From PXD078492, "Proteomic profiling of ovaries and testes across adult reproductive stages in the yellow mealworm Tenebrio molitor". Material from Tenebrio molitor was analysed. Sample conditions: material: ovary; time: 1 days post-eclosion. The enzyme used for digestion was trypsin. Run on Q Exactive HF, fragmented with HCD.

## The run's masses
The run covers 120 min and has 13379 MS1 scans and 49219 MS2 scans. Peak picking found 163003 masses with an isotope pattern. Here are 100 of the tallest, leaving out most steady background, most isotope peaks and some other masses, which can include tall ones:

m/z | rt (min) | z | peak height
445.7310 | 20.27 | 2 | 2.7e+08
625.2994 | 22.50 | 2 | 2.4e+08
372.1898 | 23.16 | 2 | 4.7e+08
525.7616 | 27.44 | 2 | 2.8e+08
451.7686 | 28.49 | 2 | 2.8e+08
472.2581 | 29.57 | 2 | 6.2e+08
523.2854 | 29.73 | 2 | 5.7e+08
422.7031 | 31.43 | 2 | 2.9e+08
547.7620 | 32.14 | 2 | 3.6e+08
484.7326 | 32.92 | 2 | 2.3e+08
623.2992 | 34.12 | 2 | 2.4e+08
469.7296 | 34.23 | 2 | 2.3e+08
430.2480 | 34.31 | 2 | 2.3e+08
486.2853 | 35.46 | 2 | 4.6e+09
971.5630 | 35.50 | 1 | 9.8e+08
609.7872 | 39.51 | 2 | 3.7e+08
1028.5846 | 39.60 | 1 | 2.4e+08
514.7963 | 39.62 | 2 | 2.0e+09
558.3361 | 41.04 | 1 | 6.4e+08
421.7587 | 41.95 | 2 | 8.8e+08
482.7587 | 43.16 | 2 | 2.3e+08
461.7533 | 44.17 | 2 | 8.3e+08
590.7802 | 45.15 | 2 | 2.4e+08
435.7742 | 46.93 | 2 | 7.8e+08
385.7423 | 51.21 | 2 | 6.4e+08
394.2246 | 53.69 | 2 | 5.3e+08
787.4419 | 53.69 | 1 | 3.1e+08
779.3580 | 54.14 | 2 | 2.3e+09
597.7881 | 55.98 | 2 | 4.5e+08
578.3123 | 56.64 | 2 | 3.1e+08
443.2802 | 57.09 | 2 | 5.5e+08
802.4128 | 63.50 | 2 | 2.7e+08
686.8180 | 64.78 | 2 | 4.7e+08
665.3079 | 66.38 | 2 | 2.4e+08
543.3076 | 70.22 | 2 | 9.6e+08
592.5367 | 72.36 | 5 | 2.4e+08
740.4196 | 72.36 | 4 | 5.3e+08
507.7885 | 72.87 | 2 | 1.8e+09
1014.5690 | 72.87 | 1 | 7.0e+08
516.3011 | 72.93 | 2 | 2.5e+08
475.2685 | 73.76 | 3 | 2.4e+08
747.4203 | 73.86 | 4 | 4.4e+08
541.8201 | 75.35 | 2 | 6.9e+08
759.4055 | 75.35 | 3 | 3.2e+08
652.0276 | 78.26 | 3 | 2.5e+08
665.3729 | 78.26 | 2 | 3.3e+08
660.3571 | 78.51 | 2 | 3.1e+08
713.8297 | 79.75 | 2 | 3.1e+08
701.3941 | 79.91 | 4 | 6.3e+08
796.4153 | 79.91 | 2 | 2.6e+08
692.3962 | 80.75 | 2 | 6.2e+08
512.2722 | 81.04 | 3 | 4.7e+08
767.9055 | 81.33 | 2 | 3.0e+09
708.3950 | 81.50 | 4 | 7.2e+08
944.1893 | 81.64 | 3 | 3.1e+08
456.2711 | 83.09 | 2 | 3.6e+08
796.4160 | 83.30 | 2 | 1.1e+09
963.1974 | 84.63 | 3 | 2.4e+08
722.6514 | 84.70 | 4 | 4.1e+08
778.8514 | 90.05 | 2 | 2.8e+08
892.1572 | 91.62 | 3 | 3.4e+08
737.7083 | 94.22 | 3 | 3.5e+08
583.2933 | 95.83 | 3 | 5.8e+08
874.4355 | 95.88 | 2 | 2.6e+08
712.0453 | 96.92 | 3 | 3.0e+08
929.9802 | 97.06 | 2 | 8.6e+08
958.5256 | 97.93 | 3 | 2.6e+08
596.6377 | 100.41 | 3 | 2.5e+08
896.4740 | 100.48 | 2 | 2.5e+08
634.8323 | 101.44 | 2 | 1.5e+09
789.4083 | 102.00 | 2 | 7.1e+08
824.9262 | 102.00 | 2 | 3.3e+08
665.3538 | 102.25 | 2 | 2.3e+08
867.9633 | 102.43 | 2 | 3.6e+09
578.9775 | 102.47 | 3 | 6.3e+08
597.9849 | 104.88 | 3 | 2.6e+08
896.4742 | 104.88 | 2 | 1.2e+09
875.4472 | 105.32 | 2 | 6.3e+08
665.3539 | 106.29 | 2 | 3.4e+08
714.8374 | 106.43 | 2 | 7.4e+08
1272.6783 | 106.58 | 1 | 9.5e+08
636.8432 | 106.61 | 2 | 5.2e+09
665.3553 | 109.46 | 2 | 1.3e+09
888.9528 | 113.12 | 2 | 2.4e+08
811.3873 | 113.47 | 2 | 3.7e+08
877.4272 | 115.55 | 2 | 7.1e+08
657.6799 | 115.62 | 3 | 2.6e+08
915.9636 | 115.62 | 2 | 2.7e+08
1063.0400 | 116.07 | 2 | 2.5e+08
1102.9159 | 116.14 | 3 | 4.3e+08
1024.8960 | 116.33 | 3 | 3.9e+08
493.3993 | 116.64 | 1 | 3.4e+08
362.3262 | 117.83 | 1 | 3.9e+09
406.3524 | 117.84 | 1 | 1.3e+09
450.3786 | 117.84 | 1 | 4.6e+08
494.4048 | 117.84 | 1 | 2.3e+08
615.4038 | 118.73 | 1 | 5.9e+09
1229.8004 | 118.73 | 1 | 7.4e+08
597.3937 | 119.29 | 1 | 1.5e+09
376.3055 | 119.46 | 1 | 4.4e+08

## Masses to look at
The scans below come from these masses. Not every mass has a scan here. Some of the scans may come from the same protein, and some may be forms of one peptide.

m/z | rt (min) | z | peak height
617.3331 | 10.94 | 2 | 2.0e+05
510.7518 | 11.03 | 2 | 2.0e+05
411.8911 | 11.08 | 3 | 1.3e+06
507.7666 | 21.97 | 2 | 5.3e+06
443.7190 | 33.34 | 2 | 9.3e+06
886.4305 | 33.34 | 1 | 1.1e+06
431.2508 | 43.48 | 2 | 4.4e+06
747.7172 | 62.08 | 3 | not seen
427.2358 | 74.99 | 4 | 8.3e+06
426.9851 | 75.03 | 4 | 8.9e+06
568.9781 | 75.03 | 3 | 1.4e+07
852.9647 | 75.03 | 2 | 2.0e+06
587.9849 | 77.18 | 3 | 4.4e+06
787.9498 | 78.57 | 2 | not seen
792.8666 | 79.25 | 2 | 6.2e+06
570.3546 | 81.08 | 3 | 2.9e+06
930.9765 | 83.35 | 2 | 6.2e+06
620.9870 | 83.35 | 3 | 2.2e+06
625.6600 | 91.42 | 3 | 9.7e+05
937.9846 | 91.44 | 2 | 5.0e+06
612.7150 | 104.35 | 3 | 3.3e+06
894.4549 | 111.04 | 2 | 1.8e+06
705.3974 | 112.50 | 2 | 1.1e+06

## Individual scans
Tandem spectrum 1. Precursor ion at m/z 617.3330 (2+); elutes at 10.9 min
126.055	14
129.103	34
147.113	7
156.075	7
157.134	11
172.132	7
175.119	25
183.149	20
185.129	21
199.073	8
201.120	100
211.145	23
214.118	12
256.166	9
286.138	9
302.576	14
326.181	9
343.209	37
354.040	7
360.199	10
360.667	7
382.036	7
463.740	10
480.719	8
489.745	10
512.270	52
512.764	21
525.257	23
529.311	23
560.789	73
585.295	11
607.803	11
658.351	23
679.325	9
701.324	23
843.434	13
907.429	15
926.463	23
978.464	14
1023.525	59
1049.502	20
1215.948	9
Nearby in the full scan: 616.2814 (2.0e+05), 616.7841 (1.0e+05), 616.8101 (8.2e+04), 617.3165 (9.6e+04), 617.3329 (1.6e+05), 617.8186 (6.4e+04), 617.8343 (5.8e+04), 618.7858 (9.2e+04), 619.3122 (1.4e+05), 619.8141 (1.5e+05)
Peak assignments: 175.119 is y1 +R, 360.199 is y3 +GQ, 701.324 is y6 +PED, 926.463 is y8 +PK, 463.740 is y8(2+), 1023.525 is y9 +P, 512.270 is y9(2+), 560.789 is y10(2+) +P, 211.145 is b2 +IP, 183.149 is a2
Likeliest peptide: IPPPKPEDGQR, 0.99
Likely also present: IAAAC[Carbamidomethyl]EESVRK/2 at m/z 617.32, with 147.113 is y1, 185.129 is b2, 256.166 is b3, 907.429 is y7, 978.464 is y8, 1049.502 is y9

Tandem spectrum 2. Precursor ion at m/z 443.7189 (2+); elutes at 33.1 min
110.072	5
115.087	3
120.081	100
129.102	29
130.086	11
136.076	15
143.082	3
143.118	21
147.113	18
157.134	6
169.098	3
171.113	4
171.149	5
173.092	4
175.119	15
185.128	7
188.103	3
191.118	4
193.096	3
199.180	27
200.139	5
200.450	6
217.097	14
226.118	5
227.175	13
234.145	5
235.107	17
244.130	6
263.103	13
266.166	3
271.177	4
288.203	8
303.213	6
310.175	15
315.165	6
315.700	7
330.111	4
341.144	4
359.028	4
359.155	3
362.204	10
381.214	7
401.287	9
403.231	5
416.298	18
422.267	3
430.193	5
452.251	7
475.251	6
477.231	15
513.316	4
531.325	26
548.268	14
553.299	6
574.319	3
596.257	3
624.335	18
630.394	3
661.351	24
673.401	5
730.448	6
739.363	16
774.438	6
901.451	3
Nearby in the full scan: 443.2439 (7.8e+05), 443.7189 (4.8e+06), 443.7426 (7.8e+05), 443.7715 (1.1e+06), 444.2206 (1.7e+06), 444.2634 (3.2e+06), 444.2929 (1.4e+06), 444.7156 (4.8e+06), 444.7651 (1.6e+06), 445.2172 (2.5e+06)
Peak assignments: 147.113 is y1 +K, 310.175 is y2 +Y, 381.214 is y3 +A, 452.251 is y4 +A, 553.299 is y5 +T, 624.335 is y6 +A, 739.363 is y7 +D, 263.103 is b2 +FD, 129.102 is y1-H2O, 130.086 is y1-NH3, 235.107 is a2, 226.118 is int ATA-H2O, 244.130 is int ATA, 315.165 is int ATAA, 359.155 is int DATA, 120.081 is imm F, 136.076 is imm Y
Likeliest peptide: FDATAAYK, 0.99

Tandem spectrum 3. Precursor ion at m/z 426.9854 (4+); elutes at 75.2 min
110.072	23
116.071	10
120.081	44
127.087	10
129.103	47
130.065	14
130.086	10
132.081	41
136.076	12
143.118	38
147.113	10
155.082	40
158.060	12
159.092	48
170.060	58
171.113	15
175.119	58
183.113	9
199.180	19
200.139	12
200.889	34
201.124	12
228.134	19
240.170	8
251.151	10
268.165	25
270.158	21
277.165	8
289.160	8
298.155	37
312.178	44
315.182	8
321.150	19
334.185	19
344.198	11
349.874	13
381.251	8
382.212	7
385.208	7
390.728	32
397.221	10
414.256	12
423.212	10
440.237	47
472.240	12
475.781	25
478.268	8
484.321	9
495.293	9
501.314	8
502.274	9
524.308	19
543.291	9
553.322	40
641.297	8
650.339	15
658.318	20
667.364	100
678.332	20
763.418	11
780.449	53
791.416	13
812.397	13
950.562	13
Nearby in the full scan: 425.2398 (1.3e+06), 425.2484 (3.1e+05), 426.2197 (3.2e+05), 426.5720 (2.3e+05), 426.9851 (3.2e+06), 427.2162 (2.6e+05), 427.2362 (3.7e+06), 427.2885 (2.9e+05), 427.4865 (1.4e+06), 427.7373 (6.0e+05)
Peak assignments: 175.119 is y1 +R, 312.178 is y2 +H, 440.237 is y3 +Q, 553.322 is y4 +L, 277.165 is y4(2+), 667.364 is y5 +N, 334.185 is y5(2+), 780.449 is y6 +I, 390.728 is y6(2+), 950.562 is y8 +GI, 475.781 is y8(2+), 524.308 is y9(2+) +P, 349.874 is y9(3+), 315.182 is b2 +WK, 543.291 is b4 +VE, 658.318 is b5 +D, 812.397 is b7 +PG, 423.212 is y3-NH3, 650.339 is y5-NH3, 763.418 is y6-NH3, 382.212 is y6-NH3(2+), 298.155 is b2-NH3, 397.221 is b3-NH3, 641.297 is b5-NH3, 321.150 is b5-NH3(2+), 127.087 is int PG-CO, 143.118 is int GI-CO, 155.082 is int PG, 171.113 is int GI, 200.139 is int IN-CO, 228.134 is int IN, 268.165 is int PGI, 381.251 is int PGII, 472.240 is int KVED, 495.293 is int PGIIN, 110.072 is imm H, 159.092 is imm W
Likeliest peptide: WKVEDPGIINLQHR, 0.99

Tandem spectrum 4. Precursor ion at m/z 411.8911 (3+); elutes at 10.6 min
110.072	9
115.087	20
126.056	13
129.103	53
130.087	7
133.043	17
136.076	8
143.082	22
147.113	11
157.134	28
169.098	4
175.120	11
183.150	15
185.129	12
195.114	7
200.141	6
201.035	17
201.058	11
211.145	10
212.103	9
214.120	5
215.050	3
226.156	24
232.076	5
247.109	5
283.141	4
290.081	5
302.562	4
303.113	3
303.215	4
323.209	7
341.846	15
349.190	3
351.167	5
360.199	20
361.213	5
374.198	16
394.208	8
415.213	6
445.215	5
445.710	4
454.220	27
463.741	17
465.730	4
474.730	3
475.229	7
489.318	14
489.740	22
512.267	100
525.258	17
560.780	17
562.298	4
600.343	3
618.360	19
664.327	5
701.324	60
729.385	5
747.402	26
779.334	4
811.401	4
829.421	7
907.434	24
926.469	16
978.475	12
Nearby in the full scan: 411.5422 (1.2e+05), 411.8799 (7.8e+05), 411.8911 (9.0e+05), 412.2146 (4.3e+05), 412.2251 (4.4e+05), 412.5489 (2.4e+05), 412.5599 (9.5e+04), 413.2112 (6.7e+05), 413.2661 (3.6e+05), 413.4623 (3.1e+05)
The same neutral mass as scan 1, at another charge and at about the same time. Shared peaks include that scan's b2, y1, y3, y6, y8, y8(2+) and y9(2+).
Peak assignments: 175.120 is y1 +R, 360.199 is y3 +GQ, 475.229 is y4 +D, 701.324 is y6 +PE, 351.167 is y6(2+), 829.421 is y7 +K, 415.213 is y7(2+), 926.469 is y8 +P, 463.741 is y8(2+), 512.267 is y9(2+) +P, 341.846 is y9(3+), 374.198 is y10(3+) +P, 211.145 is b2 +IP, 811.401 is y7-H2O, 183.150 is a2, 323.209 is int PPK
Likeliest peptide: IPPPKPEDGQR, 0.99
Likely also present: IAAAC[Carbamidomethyl]EESVRK/3 at m/z 411.88, with 147.113 is y1, 185.129 is b2, 303.215 is y2, 489.318 is y4, 618.360 is y5, 747.402 is y6, 907.434 is y7, 978.475 is y8

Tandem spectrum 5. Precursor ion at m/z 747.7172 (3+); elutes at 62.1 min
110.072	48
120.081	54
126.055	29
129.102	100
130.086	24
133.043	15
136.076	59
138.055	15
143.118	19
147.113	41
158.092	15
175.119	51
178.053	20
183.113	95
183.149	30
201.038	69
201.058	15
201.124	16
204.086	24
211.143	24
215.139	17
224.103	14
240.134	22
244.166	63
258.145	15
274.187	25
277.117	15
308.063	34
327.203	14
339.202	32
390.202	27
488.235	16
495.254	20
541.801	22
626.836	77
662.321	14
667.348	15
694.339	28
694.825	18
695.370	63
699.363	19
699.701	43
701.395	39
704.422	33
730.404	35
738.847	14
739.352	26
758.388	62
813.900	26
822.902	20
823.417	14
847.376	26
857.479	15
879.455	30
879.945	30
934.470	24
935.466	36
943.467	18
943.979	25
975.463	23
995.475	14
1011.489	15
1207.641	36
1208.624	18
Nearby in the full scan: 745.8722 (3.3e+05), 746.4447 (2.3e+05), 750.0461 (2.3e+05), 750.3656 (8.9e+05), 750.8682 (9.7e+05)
Peak assignments: 175.119 is y1 +R, 274.187 is y2 +V, 847.376 is y7, 975.463 is y8 +K, 488.235 is y8(2+), 758.388 is y13(2+), 822.902 is y14(2+) +E, 879.455 is y15(2+) +L, 943.467 is y16(2+) +Q, 699.363 is y18(3+) +PL, 158.092 is y1-NH3, 813.900 is y14-H2O(2+), 934.470 is y16-H2O(2+), 224.103 is b3-H2O, 699.701 is y18(3+) isotope
Likeliest peptide: GSPLQLEPSKEVKEEEGEVR isolated at M+1, 0.85; alternatively something unlisted, 0.15

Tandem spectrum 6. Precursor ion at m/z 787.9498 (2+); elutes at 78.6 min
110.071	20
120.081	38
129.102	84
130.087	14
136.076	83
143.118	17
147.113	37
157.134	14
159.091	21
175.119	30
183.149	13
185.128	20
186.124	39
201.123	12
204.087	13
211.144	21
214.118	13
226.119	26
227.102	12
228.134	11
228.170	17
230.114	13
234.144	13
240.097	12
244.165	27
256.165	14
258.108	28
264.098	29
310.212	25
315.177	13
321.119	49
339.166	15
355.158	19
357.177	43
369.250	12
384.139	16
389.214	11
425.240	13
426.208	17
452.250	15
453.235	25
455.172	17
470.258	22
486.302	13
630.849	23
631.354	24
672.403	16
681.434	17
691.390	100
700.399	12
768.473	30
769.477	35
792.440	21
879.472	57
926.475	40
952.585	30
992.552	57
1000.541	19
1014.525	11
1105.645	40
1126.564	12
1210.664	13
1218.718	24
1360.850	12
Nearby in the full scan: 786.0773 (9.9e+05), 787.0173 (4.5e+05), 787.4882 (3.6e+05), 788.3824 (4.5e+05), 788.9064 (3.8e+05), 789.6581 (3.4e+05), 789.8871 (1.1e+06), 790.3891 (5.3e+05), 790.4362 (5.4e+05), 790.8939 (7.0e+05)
Peak assignments: 175.119 is y1 +R, 691.390 is y6, 792.440 is y7 +T, 879.472 is y8 +S, 992.552 is y9 +I, 1105.645 is y10 +I, 1218.718 is y11 +I, 258.108 is b2 +QE, 357.177 is b3 +V, 470.258 is b4 +I, 240.097 is b2-H2O, 339.166 is b3-H2O, 452.250 is b4-H2O, 453.235 is b4-NH3, 230.114 is a2
Likeliest peptide: QEVIIISTPPPPQR, 0.99

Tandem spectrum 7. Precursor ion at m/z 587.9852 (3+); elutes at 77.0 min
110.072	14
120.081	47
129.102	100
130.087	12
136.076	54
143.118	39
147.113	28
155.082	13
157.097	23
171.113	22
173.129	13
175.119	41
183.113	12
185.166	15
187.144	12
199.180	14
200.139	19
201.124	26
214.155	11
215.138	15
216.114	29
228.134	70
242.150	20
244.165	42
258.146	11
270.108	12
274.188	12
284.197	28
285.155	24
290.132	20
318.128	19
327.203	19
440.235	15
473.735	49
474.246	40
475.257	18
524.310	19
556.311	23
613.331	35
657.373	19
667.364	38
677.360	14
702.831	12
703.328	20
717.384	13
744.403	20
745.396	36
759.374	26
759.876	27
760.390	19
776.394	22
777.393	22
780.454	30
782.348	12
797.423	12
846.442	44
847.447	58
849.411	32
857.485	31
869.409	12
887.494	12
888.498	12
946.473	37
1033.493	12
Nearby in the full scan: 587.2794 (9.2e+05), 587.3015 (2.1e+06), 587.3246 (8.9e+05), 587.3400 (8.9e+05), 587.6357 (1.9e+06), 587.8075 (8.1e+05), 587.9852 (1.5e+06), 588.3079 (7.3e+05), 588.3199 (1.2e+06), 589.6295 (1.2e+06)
Peak assignments: 175.119 is y1 +R, 440.235 is y3 +QH, 667.364 is y5 +NL, 780.454 is y6 +I, 524.310 is y9(2+) +PGI, 869.409 is b7, 717.384 is b12-NH3(2+), 216.114 is a1, 110.072 is imm H
Likeliest peptide: [Carbamidomethyl]-WKVEDPGIINLQHR, 0.35; alternatively something unlisted, 0.65

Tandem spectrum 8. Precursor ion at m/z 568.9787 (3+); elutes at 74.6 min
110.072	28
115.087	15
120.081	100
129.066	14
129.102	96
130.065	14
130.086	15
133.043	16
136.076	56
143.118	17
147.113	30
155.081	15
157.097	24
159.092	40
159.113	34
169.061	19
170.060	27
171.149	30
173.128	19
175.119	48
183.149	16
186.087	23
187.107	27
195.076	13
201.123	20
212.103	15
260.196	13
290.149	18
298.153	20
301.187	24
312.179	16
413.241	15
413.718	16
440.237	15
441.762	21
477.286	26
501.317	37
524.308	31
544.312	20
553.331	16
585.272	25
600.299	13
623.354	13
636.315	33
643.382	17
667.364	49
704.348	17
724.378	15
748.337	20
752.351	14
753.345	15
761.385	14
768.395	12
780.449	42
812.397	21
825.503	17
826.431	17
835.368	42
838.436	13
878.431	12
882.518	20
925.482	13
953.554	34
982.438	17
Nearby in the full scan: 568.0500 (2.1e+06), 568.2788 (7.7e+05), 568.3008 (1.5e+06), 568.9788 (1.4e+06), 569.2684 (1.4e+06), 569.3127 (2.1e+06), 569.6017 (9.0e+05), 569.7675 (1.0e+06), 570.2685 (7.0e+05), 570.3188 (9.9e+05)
Same neutral mass as scan 3, at another charge. The peaks in common include scan 3's b7, y1, y2, y3, y5, y6 and y9(2+).
Peak assignments: 175.119 is y1 +R, 312.179 is y2 +H, 440.237 is y3 +Q, 667.364 is y5 +NL, 780.449 is y6 +I, 524.308 is y9(2+) +PGI, 812.397 is b7, 925.482 is b8 +I, 298.153 is b2-NH3, 110.072 is imm H, 159.092 is imm W
Likeliest peptide: WKVEDPGIINLQHR, 0.99

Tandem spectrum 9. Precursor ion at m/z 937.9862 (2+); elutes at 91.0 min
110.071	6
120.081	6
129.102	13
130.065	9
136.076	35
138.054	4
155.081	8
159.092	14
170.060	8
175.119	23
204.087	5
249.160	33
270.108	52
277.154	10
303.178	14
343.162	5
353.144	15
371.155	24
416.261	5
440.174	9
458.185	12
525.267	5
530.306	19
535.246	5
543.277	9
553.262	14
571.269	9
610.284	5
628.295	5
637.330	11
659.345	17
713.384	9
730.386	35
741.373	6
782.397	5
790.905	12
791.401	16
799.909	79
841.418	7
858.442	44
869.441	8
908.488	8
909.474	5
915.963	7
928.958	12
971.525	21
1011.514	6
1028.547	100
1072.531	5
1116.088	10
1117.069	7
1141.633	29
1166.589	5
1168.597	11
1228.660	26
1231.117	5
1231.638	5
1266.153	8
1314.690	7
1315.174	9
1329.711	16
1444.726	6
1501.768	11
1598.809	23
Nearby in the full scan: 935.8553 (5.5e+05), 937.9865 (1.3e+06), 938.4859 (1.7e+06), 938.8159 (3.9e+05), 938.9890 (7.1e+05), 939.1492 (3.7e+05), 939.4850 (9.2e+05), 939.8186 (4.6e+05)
Peak assignments: 175.119 is y1 +R, 303.178 is y2 +Q, 416.261 is y3 +I, 530.306 is y4 +N, 659.345 is y5 +E, 730.386 is y6 +A, 858.442 is y7 +Q, 971.525 is y8 +L, 1028.547 is y9 +G, 1141.633 is y10 +L, 1228.660 is y11 +S, 1329.711 is y12 +T, 1444.726 is y13 +D, 1501.768 is y14 +G, 1598.809 is y15 +P, 799.909 is y15(2+), 277.154 is b2 +YL, 841.418 is y7-NH3, 1011.514 is y9-NH3, 790.905 is y15-H2O(2+), 791.401 is y15-NH3(2+), 249.160 is a2, 155.081 is int PG, 270.108 is int PGD, 371.155 is int PGDT, 458.185 is int PGDTS, 571.269 is int PGDTSL, 136.076 is imm Y
Likeliest peptide: YLPGDTSLGLQAENIQR, 0.99

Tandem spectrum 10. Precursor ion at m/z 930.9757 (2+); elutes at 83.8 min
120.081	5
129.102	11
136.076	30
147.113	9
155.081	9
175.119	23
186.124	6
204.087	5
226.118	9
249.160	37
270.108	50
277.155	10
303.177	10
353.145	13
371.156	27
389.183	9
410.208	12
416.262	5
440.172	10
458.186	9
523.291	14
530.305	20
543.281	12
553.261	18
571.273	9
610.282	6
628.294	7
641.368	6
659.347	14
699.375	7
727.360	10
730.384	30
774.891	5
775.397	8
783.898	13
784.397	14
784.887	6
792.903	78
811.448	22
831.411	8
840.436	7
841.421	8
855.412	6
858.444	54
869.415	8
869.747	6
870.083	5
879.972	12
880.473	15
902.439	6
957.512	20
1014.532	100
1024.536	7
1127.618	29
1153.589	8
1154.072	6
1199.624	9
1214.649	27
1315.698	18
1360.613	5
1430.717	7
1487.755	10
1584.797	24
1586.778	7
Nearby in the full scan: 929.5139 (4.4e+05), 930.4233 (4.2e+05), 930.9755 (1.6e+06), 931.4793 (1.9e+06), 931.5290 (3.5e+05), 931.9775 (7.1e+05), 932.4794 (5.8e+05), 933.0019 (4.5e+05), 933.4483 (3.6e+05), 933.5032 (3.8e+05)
Peak assignments: 175.119 is y1 +R, 303.177 is y2 +Q, 416.262 is y3 +I, 530.305 is y4 +N, 659.347 is y5 +E, 730.384 is y6 +A, 858.444 is y7 +Q, 957.512 is y8 +V, 1014.532 is y9 +G, 1127.618 is y10 +L, 1214.649 is y11 +S, 1315.698 is y12 +T, 1430.717 is y13 +D, 1487.755 is y14 +G, 1584.797 is y15 +P, 792.903 is y15(2+), 277.155 is b2 +YL, 840.436 is y7-H2O, 841.421 is y7-NH3, 783.898 is y15-H2O(2+), 784.397 is y15-NH3(2+), 249.160 is a2, 155.081 is int PG, 270.108 is int PGD, 371.156 is int PGDT, 458.186 is int PGDTS, 571.273 is int PGDTSL, 136.076 is imm Y
Likeliest peptide: YLPGDTSLGVQAENIQR, 0.99

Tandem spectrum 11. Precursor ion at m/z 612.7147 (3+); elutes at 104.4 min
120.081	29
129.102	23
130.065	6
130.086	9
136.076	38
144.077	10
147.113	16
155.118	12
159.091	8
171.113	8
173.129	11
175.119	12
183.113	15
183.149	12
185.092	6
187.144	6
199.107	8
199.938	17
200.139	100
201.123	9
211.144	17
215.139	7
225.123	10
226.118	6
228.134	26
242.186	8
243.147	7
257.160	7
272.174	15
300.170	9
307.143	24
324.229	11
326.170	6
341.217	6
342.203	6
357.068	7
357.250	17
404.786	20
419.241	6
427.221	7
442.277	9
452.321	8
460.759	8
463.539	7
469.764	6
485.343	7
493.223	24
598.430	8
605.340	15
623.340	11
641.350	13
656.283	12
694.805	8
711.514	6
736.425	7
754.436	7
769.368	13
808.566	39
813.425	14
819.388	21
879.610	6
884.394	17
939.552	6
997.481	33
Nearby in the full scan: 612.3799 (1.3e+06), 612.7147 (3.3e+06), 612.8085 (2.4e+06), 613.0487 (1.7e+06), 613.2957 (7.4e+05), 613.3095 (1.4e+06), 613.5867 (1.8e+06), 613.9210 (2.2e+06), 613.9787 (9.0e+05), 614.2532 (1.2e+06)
Peak assignments: 147.113 is y1 +K, 357.250 is y3 +PI, 485.343 is y4 +K, 598.430 is y5 +L, 711.514 is y6 +L, 808.566 is y7 +P, 404.786 is y7(2+), 879.610 is y8 +A, 199.107 is b2 +TP, 427.221 is b4 +EV, 641.350 is b6 +TL, 754.436 is b7 +L, 129.102 is y1-H2O, 130.086 is y1-NH3, 242.186 is y2-H2O, 623.340 is b6-H2O, 736.425 is b7-H2O, 171.113 is a2, 324.229 is int PLL, 326.170 is int PEV, 452.321 is int PLLK
Likeliest peptide: TPEVTLLTTAPLLKPIK isolated at M+1, 0.99

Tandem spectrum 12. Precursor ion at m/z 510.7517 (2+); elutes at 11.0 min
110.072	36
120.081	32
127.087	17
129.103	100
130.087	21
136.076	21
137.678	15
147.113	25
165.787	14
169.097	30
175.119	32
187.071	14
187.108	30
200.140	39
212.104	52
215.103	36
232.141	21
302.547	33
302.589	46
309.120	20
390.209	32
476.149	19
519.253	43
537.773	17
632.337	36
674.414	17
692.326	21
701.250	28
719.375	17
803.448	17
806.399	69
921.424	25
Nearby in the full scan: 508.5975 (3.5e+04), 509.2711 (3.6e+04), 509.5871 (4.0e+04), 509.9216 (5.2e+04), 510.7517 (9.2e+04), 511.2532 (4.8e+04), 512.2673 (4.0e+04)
Peak assignments: 175.119 is y1 +R, 390.209 is y3 +SQ, 519.253 is y4 +E, 632.337 is y5 +I, 719.375 is y6 +S, 806.399 is y7 +S, 921.424 is y8 +D, 215.103 is b2 +VD, 187.108 is a2
Likeliest peptide: VDSSIESQR, 0.99

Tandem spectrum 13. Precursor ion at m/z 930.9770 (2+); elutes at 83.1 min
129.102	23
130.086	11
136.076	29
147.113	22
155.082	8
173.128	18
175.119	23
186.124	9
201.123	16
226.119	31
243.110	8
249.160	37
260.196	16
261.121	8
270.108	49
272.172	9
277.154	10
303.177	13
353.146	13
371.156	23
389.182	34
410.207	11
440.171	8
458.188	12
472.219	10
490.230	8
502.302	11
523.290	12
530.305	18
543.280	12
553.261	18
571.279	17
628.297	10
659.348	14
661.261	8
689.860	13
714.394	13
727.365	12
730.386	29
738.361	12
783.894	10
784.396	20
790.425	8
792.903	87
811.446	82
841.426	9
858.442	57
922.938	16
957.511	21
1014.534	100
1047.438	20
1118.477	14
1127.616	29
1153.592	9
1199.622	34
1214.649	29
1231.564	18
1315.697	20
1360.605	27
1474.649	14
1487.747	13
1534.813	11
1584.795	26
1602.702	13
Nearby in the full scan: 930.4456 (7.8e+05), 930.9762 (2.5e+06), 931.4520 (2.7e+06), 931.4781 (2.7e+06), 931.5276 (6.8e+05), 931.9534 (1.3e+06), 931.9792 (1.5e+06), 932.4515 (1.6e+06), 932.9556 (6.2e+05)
Same precursor as scan 10. The peaks in common include scan 10's y8, y9, y10, y11, y12, y14, y15 and y15(2+).
Peak assignments: 175.119 is y1 +R, 303.177 is y2 +Q, 530.305 is y4 +NI, 659.348 is y5 +E, 730.386 is y6 +A, 858.442 is y7 +Q, 957.511 is y8 +V, 1014.534 is y9 +G, 1127.616 is y10 +L, 1214.649 is y11 +S, 1315.697 is y12 +T, 1487.747 is y14 +GD, 1584.795 is y15 +P, 792.903 is y15(2+), 277.154 is b2 +YL, 783.894 is y15-H2O(2+), 784.396 is y15-NH3(2+), 249.160 is a2, 155.082 is int PG, 270.108 is int PGD, 371.156 is int PGDT, 458.188 is int PGDTS, 136.076 is imm Y
Likeliest peptide: YLPGDTSLGVQAENIQR, 0.99
Likely also present: SLADEERMDALENQLK/2 at m/z 931.45, with 147.113 is y1, 201.123 is b2, 260.196 is y2, 502.302 is y4, 1047.438 is b9, 1118.477 is b10, 1231.564 is b11, 1360.605 is b12, 1474.649 is b13, 1602.702 is b14

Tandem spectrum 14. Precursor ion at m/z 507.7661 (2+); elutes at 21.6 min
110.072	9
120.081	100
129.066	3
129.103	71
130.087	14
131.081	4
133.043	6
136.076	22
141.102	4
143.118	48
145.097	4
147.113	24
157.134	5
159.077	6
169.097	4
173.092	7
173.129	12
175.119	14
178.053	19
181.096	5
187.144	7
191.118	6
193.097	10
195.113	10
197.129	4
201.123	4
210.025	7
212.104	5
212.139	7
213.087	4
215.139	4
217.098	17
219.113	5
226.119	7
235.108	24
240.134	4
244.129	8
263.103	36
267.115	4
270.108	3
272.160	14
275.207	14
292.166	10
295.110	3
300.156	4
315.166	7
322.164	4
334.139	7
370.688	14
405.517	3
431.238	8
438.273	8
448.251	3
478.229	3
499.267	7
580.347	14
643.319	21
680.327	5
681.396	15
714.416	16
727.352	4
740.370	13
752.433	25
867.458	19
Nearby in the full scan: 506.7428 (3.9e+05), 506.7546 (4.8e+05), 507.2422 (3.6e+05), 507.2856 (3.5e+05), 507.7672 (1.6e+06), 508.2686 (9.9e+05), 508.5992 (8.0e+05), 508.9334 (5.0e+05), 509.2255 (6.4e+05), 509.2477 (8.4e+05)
Compared with scan 2, this peptide measures about 128.09 Da heavier. The peaks in common include scan 2's b2 and y1. Moved by the same mass: that scan's y2 to 438.273 (y3 here), y4 to 580.347 (y5 here), y5 to 681.396 (y6 here), y6 to 752.433 (y7 here), y7 to 867.458 (y8 here).
Peak assignments: 147.113 is y1 +K, 275.207 is y2 +K, 438.273 is y3 +Y, 580.347 is y5 +AA, 681.396 is y6 +T, 752.433 is y7 +A, 867.458 is y8 +D, 263.103 is b2 +FD, 334.139 is b3 +A, 129.103 is y1-H2O, 130.087 is y1-NH3, 235.108 is a2, 145.097 is int AT-CO, 173.092 is int AT, 226.119 is int ATA-H2O, 244.129 is int ATA, 292.166 is int YK, 315.166 is int ATAA, 120.081 is imm F, 136.076 is imm Y
Likeliest peptide: FDATAAYKK, 0.99

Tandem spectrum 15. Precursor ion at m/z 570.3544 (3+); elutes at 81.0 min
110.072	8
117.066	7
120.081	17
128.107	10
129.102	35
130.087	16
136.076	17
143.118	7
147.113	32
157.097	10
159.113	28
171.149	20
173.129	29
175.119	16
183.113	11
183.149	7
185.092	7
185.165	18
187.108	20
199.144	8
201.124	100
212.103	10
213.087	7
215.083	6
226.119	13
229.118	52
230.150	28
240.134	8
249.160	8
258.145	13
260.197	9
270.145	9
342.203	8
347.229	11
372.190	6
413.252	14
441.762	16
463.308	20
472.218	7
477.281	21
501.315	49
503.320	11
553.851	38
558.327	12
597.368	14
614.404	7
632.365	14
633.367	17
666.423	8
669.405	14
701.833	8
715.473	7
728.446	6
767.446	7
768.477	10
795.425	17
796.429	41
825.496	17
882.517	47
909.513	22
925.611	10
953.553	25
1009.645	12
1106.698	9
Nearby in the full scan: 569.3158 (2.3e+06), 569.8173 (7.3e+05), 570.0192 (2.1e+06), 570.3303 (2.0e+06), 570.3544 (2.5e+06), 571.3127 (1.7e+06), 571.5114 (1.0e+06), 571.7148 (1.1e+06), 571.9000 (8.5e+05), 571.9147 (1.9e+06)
Peak assignments: 147.113 is y1 +K, 558.327 is y5, 1009.645 is y9, 1106.698 is y10 +P, 553.851 is y10(2+), 597.368 is y11(2+) +S, 201.124 is b2 +VT, 129.102 is y1-H2O, 130.087 is y1-NH3, 183.113 is b2-H2O, 270.145 is b3-H2O, 173.129 is a2
Likeliest peptide: VTSLISPPLLKPSQVK isolated at M+2, 0.90

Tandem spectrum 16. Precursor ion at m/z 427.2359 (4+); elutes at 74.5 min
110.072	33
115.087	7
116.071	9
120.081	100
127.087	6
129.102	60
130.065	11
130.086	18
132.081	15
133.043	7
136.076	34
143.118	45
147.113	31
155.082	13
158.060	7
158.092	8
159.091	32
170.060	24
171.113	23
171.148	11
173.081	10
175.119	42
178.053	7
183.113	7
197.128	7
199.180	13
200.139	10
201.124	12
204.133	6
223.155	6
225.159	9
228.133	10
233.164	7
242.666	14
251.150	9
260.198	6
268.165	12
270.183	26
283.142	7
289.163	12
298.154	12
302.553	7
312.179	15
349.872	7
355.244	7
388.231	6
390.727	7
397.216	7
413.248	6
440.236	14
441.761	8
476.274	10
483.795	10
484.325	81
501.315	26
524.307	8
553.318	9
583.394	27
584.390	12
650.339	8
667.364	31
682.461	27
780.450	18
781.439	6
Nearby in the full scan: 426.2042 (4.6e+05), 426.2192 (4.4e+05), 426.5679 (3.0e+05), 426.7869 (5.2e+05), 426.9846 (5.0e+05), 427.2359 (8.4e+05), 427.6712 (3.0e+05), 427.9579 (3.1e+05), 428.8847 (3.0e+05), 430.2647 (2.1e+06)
Peak assignments: 175.119 is y1 +R, 312.179 is y2 +H, 440.236 is y3 +Q, 553.318 is y4 +L, 667.364 is y5 +N, 780.450 is y6 +I, 390.727 is y6(2+), 524.307 is y9(2+) +PGI, 349.872 is y9(3+), 158.092 is b2(2+) +WK, 650.339 is y5-NH3, 298.154 is b2-NH3, 268.165 is int PGI, 110.072 is imm H, 159.091 is imm W
Likeliest peptide: WKVEDPGIINLQHR isolated at M+1, 0.99

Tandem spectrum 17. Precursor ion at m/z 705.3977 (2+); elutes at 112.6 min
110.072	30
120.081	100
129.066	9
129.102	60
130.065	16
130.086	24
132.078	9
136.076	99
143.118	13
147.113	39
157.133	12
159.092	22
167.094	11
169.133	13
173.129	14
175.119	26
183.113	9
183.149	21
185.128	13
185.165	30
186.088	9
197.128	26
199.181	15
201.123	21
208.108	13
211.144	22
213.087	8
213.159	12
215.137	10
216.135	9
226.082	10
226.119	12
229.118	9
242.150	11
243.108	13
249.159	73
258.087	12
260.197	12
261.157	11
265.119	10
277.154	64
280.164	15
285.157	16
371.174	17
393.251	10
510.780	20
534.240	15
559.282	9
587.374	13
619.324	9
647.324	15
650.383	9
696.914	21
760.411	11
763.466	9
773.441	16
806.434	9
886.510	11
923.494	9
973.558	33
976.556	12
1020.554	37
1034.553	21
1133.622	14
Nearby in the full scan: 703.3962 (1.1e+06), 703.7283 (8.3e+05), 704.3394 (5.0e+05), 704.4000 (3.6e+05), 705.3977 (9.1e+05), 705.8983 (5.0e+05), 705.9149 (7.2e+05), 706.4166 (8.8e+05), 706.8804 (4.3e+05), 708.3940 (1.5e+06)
Peak assignments: 147.113 is y1 +K, 261.157 is y2 +N, 650.383 is y5 +YLL, 763.466 is y6 +I, 923.494 is y7 +C[Carbamidomethyl], 1020.554 is y8 +P, 510.780 is y8(2+), 1133.622 is y9 +I, 277.154 is b2 +IY, 647.324 is b5 +IPC[Carbamidomethyl], 760.411 is b6 +I, 129.102 is y1-H2O, 130.086 is y1-NH3, 249.159 is a2, 619.324 is a5, 371.174 is int IPC[Carbamidomethyl], 534.240 is int YIPC[Carbamidomethyl], 136.076 is imm Y
Likeliest peptide: IYIPC[Carbamidomethyl]IYLLNK, 0.99

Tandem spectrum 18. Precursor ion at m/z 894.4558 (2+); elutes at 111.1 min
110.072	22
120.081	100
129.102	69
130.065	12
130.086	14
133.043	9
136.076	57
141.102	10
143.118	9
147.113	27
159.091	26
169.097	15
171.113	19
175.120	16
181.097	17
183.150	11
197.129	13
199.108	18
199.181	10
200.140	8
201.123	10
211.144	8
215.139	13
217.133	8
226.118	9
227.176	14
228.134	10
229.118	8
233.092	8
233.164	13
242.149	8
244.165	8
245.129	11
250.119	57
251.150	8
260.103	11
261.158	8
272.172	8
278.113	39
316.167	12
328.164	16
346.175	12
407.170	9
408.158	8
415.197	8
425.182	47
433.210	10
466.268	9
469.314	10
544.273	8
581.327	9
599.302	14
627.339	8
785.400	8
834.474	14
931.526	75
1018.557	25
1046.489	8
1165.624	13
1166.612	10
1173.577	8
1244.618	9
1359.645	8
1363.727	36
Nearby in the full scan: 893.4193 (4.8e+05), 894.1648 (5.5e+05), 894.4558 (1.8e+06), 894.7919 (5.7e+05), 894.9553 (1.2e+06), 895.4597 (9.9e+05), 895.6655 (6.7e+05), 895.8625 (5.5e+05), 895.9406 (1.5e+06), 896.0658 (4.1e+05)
Peak assignments: 147.113 is y1 +K, 581.327 is y5, 834.474 is y8 +PGV, 931.526 is y9 +P, 466.268 is y9(2+), 1018.557 is y10 +S, 1165.624 is y11 +F, 1363.727 is y13 +PT, 278.113 is b2 +NY, 425.182 is b3 +F, 129.102 is y1-H2O, 130.086 is y1-NH3, 200.140 is y2-H2O, 201.123 is y2-NH3, 260.103 is b2-H2O, 407.170 is b3-H2O, 408.158 is b3-NH3, 250.119 is a2, 171.113 is int PT-CO, 181.097 is int PT-H2O, 199.108 is int PT, 217.133 is int FP-CO, 245.129 is int FP, 328.164 is int FPT-H2O, 346.175 is int FPT, 433.210 is int PTFS, 120.081 is imm F, 136.076 is imm Y
Likeliest peptide: NYFPTFSPPGVLYSAK, 0.99

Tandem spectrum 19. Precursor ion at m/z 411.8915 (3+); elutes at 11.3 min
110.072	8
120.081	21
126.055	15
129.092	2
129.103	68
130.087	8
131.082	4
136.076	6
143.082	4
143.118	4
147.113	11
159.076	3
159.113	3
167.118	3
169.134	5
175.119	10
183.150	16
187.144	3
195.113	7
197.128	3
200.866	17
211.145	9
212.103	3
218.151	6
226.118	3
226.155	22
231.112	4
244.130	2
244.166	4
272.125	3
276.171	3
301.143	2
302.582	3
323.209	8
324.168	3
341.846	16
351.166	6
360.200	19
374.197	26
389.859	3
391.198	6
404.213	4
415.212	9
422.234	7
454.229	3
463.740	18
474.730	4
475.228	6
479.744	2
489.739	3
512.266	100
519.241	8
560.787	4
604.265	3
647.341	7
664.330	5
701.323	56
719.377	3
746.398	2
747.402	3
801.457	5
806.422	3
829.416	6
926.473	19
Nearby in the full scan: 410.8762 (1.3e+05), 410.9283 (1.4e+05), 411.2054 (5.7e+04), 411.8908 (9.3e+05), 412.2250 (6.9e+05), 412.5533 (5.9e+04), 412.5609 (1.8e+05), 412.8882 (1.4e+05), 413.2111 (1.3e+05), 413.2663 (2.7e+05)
Same precursor as scan 4. Recurring here: that scan's y6(2+), y7, y7(2+), y8, y8(2+), y9(2+), y9(3+) and y10(3+).
Peak assignments: 175.119 is y1 +R, 360.200 is y3 +GQ, 475.228 is y4 +D, 604.265 is y5 +E, 701.323 is y6 +P, 351.166 is y6(2+), 829.416 is y7 +K, 415.212 is y7(2+), 926.473 is y8 +P, 463.740 is y8(2+), 512.266 is y9(2+) +P, 341.846 is y9(3+), 560.787 is y10(2+) +P, 374.197 is y10(3+), 211.145 is b2 +IP, 183.150 is a2, 167.118 is int PP-CO, 195.113 is int PP, 226.155 is int PK, 323.209 is int PPK, 664.330 is int PPKPED
Likeliest peptide: IPPPKPEDGQR, 0.99

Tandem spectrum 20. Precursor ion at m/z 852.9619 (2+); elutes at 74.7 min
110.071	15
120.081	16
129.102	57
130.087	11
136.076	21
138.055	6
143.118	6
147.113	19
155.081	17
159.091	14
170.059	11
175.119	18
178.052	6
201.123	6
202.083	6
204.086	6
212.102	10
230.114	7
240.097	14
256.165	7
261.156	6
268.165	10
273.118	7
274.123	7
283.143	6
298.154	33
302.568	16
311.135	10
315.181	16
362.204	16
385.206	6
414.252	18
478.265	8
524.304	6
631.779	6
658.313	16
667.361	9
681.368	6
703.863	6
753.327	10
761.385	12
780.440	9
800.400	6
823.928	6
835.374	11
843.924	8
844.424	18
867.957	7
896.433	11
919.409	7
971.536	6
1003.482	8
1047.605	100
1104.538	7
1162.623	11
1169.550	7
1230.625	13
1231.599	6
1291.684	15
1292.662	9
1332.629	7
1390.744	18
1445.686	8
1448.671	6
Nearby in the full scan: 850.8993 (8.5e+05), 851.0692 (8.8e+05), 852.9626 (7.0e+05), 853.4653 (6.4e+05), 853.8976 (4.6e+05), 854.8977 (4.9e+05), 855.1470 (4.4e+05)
Same neutral mass as scan 3, at another charge. Recurring here: that scan's b2, b5, y1, y5, y6 and y9(2+).
Peak assignments: 175.119 is y1 +R, 667.361 is y5, 780.440 is y6 +I, 1047.605 is y9 +PGI, 524.304 is y9(2+), 1162.623 is y10 +D, 1291.684 is y11 +E, 1390.744 is y12 +V, 315.181 is b2 +WK, 414.252 is b3 +V, 658.313 is b5 +ED, 298.154 is b2-NH3, 268.165 is int PGI, 110.071 is imm H, 159.091 is imm W
Likeliest peptide: WKVEDPGIINLQHR, 0.99

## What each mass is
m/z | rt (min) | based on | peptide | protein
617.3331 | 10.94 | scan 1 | IPPPKPEDGQR | Attacin C-terminal domain-containing protein (A0A8J6LPJ2)
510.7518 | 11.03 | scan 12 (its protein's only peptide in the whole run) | VDSSIESQR | Carboxylesterase type B domain-containing protein (A0A8J6HHU4) (rests on one peptide)
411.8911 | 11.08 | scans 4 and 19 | IPPPKPEDGQR | Attacin C-terminal domain-containing protein (A0A8J6LPJ2)
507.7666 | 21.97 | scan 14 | FDATAAYKK | Attacin C-terminal domain-containing protein (A0A8J6LPJ2)
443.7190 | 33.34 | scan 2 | FDATAAYK | Attacin C-terminal domain-containing protein (A0A8J6LPJ2)
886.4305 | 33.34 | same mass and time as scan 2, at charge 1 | FDATAAYK | Attacin C-terminal domain-containing protein (A0A8J6LPJ2)
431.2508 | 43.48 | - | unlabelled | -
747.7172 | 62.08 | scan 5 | GSPLQLEPSKEVKEEEGEVR isolated at M+1 | Protein argonaute N-terminal domain-containing protein (A0A8J6H4B1)
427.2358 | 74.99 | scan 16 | WKVEDPGIINLQHR isolated at M+1 | Attacin C-terminal domain-containing protein (A0A8J6LPJ2)
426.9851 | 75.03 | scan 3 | WKVEDPGIINLQHR | Attacin C-terminal domain-containing protein (A0A8J6LPJ2)
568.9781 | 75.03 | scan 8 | WKVEDPGIINLQHR | Attacin C-terminal domain-containing protein (A0A8J6LPJ2)
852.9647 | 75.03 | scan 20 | WKVEDPGIINLQHR | Attacin C-terminal domain-containing protein (A0A8J6LPJ2)
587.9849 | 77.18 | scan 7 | [Carbamidomethyl]-WKVEDPGIINLQHR (only a guess) | Attacin C-terminal domain-containing protein (A0A8J6LPJ2), if the peptide is right
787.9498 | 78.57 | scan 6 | QEVIIISTPPPPQR | Protein argonaute N-terminal domain-containing protein (A0A8J6H4B1)
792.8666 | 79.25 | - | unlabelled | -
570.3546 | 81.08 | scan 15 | VTSLISPPLLKPSQVK isolated at M+2 | Protein argonaute N-terminal domain-containing protein (A0A8J6H4B1)
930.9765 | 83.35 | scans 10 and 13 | YLPGDTSLGVQAENIQR | a variant or close relative of Attacin C-terminal domain-containing protein (A0A8J6LPJ2)
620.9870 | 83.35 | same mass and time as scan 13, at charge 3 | YLPGDTSLGVQAENIQR | a variant or close relative of Attacin C-terminal domain-containing protein (A0A8J6LPJ2)
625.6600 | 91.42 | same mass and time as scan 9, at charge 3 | YLPGDTSLGLQAENIQR | Attacin C-terminal domain-containing protein (A0A8J6LPJ2)
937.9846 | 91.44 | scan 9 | YLPGDTSLGLQAENIQR | Attacin C-terminal domain-containing protein (A0A8J6LPJ2)
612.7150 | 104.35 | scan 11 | TPEVTLLTTAPLLKPIK isolated at M+1 | Protein argonaute N-terminal domain-containing protein (A0A8J6H4B1)
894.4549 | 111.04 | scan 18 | NYFPTFSPPGVLYSAK | Protein argonaute N-terminal domain-containing protein (A0A8J6H4B1)
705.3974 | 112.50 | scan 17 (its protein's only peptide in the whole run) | IYIPC[Carbamidomethyl]IYLLNK | Uncharacterized protein (A0A8J6H5M8) (rests on one peptide)

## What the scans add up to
- Scans 1, 2, 3, 4, 8, 9, 10, 13, 14, 16, 19 and 20: 6 peptides of Attacin C-terminal domain-containing protein (GEV33_002240, A0A8J6LPJ2) or of its close relatives. Scan 7 may belong here too.
- Scans 5, 6, 11, 15 and 18: 5 peptides of Protein argonaute N-terminal domain-containing protein (GEV33_014886, A0A8J6H4B1). These scans cover residues 50-66, 234-253, 516-531, 544-557 and 1642-1657 of its 1846 residues.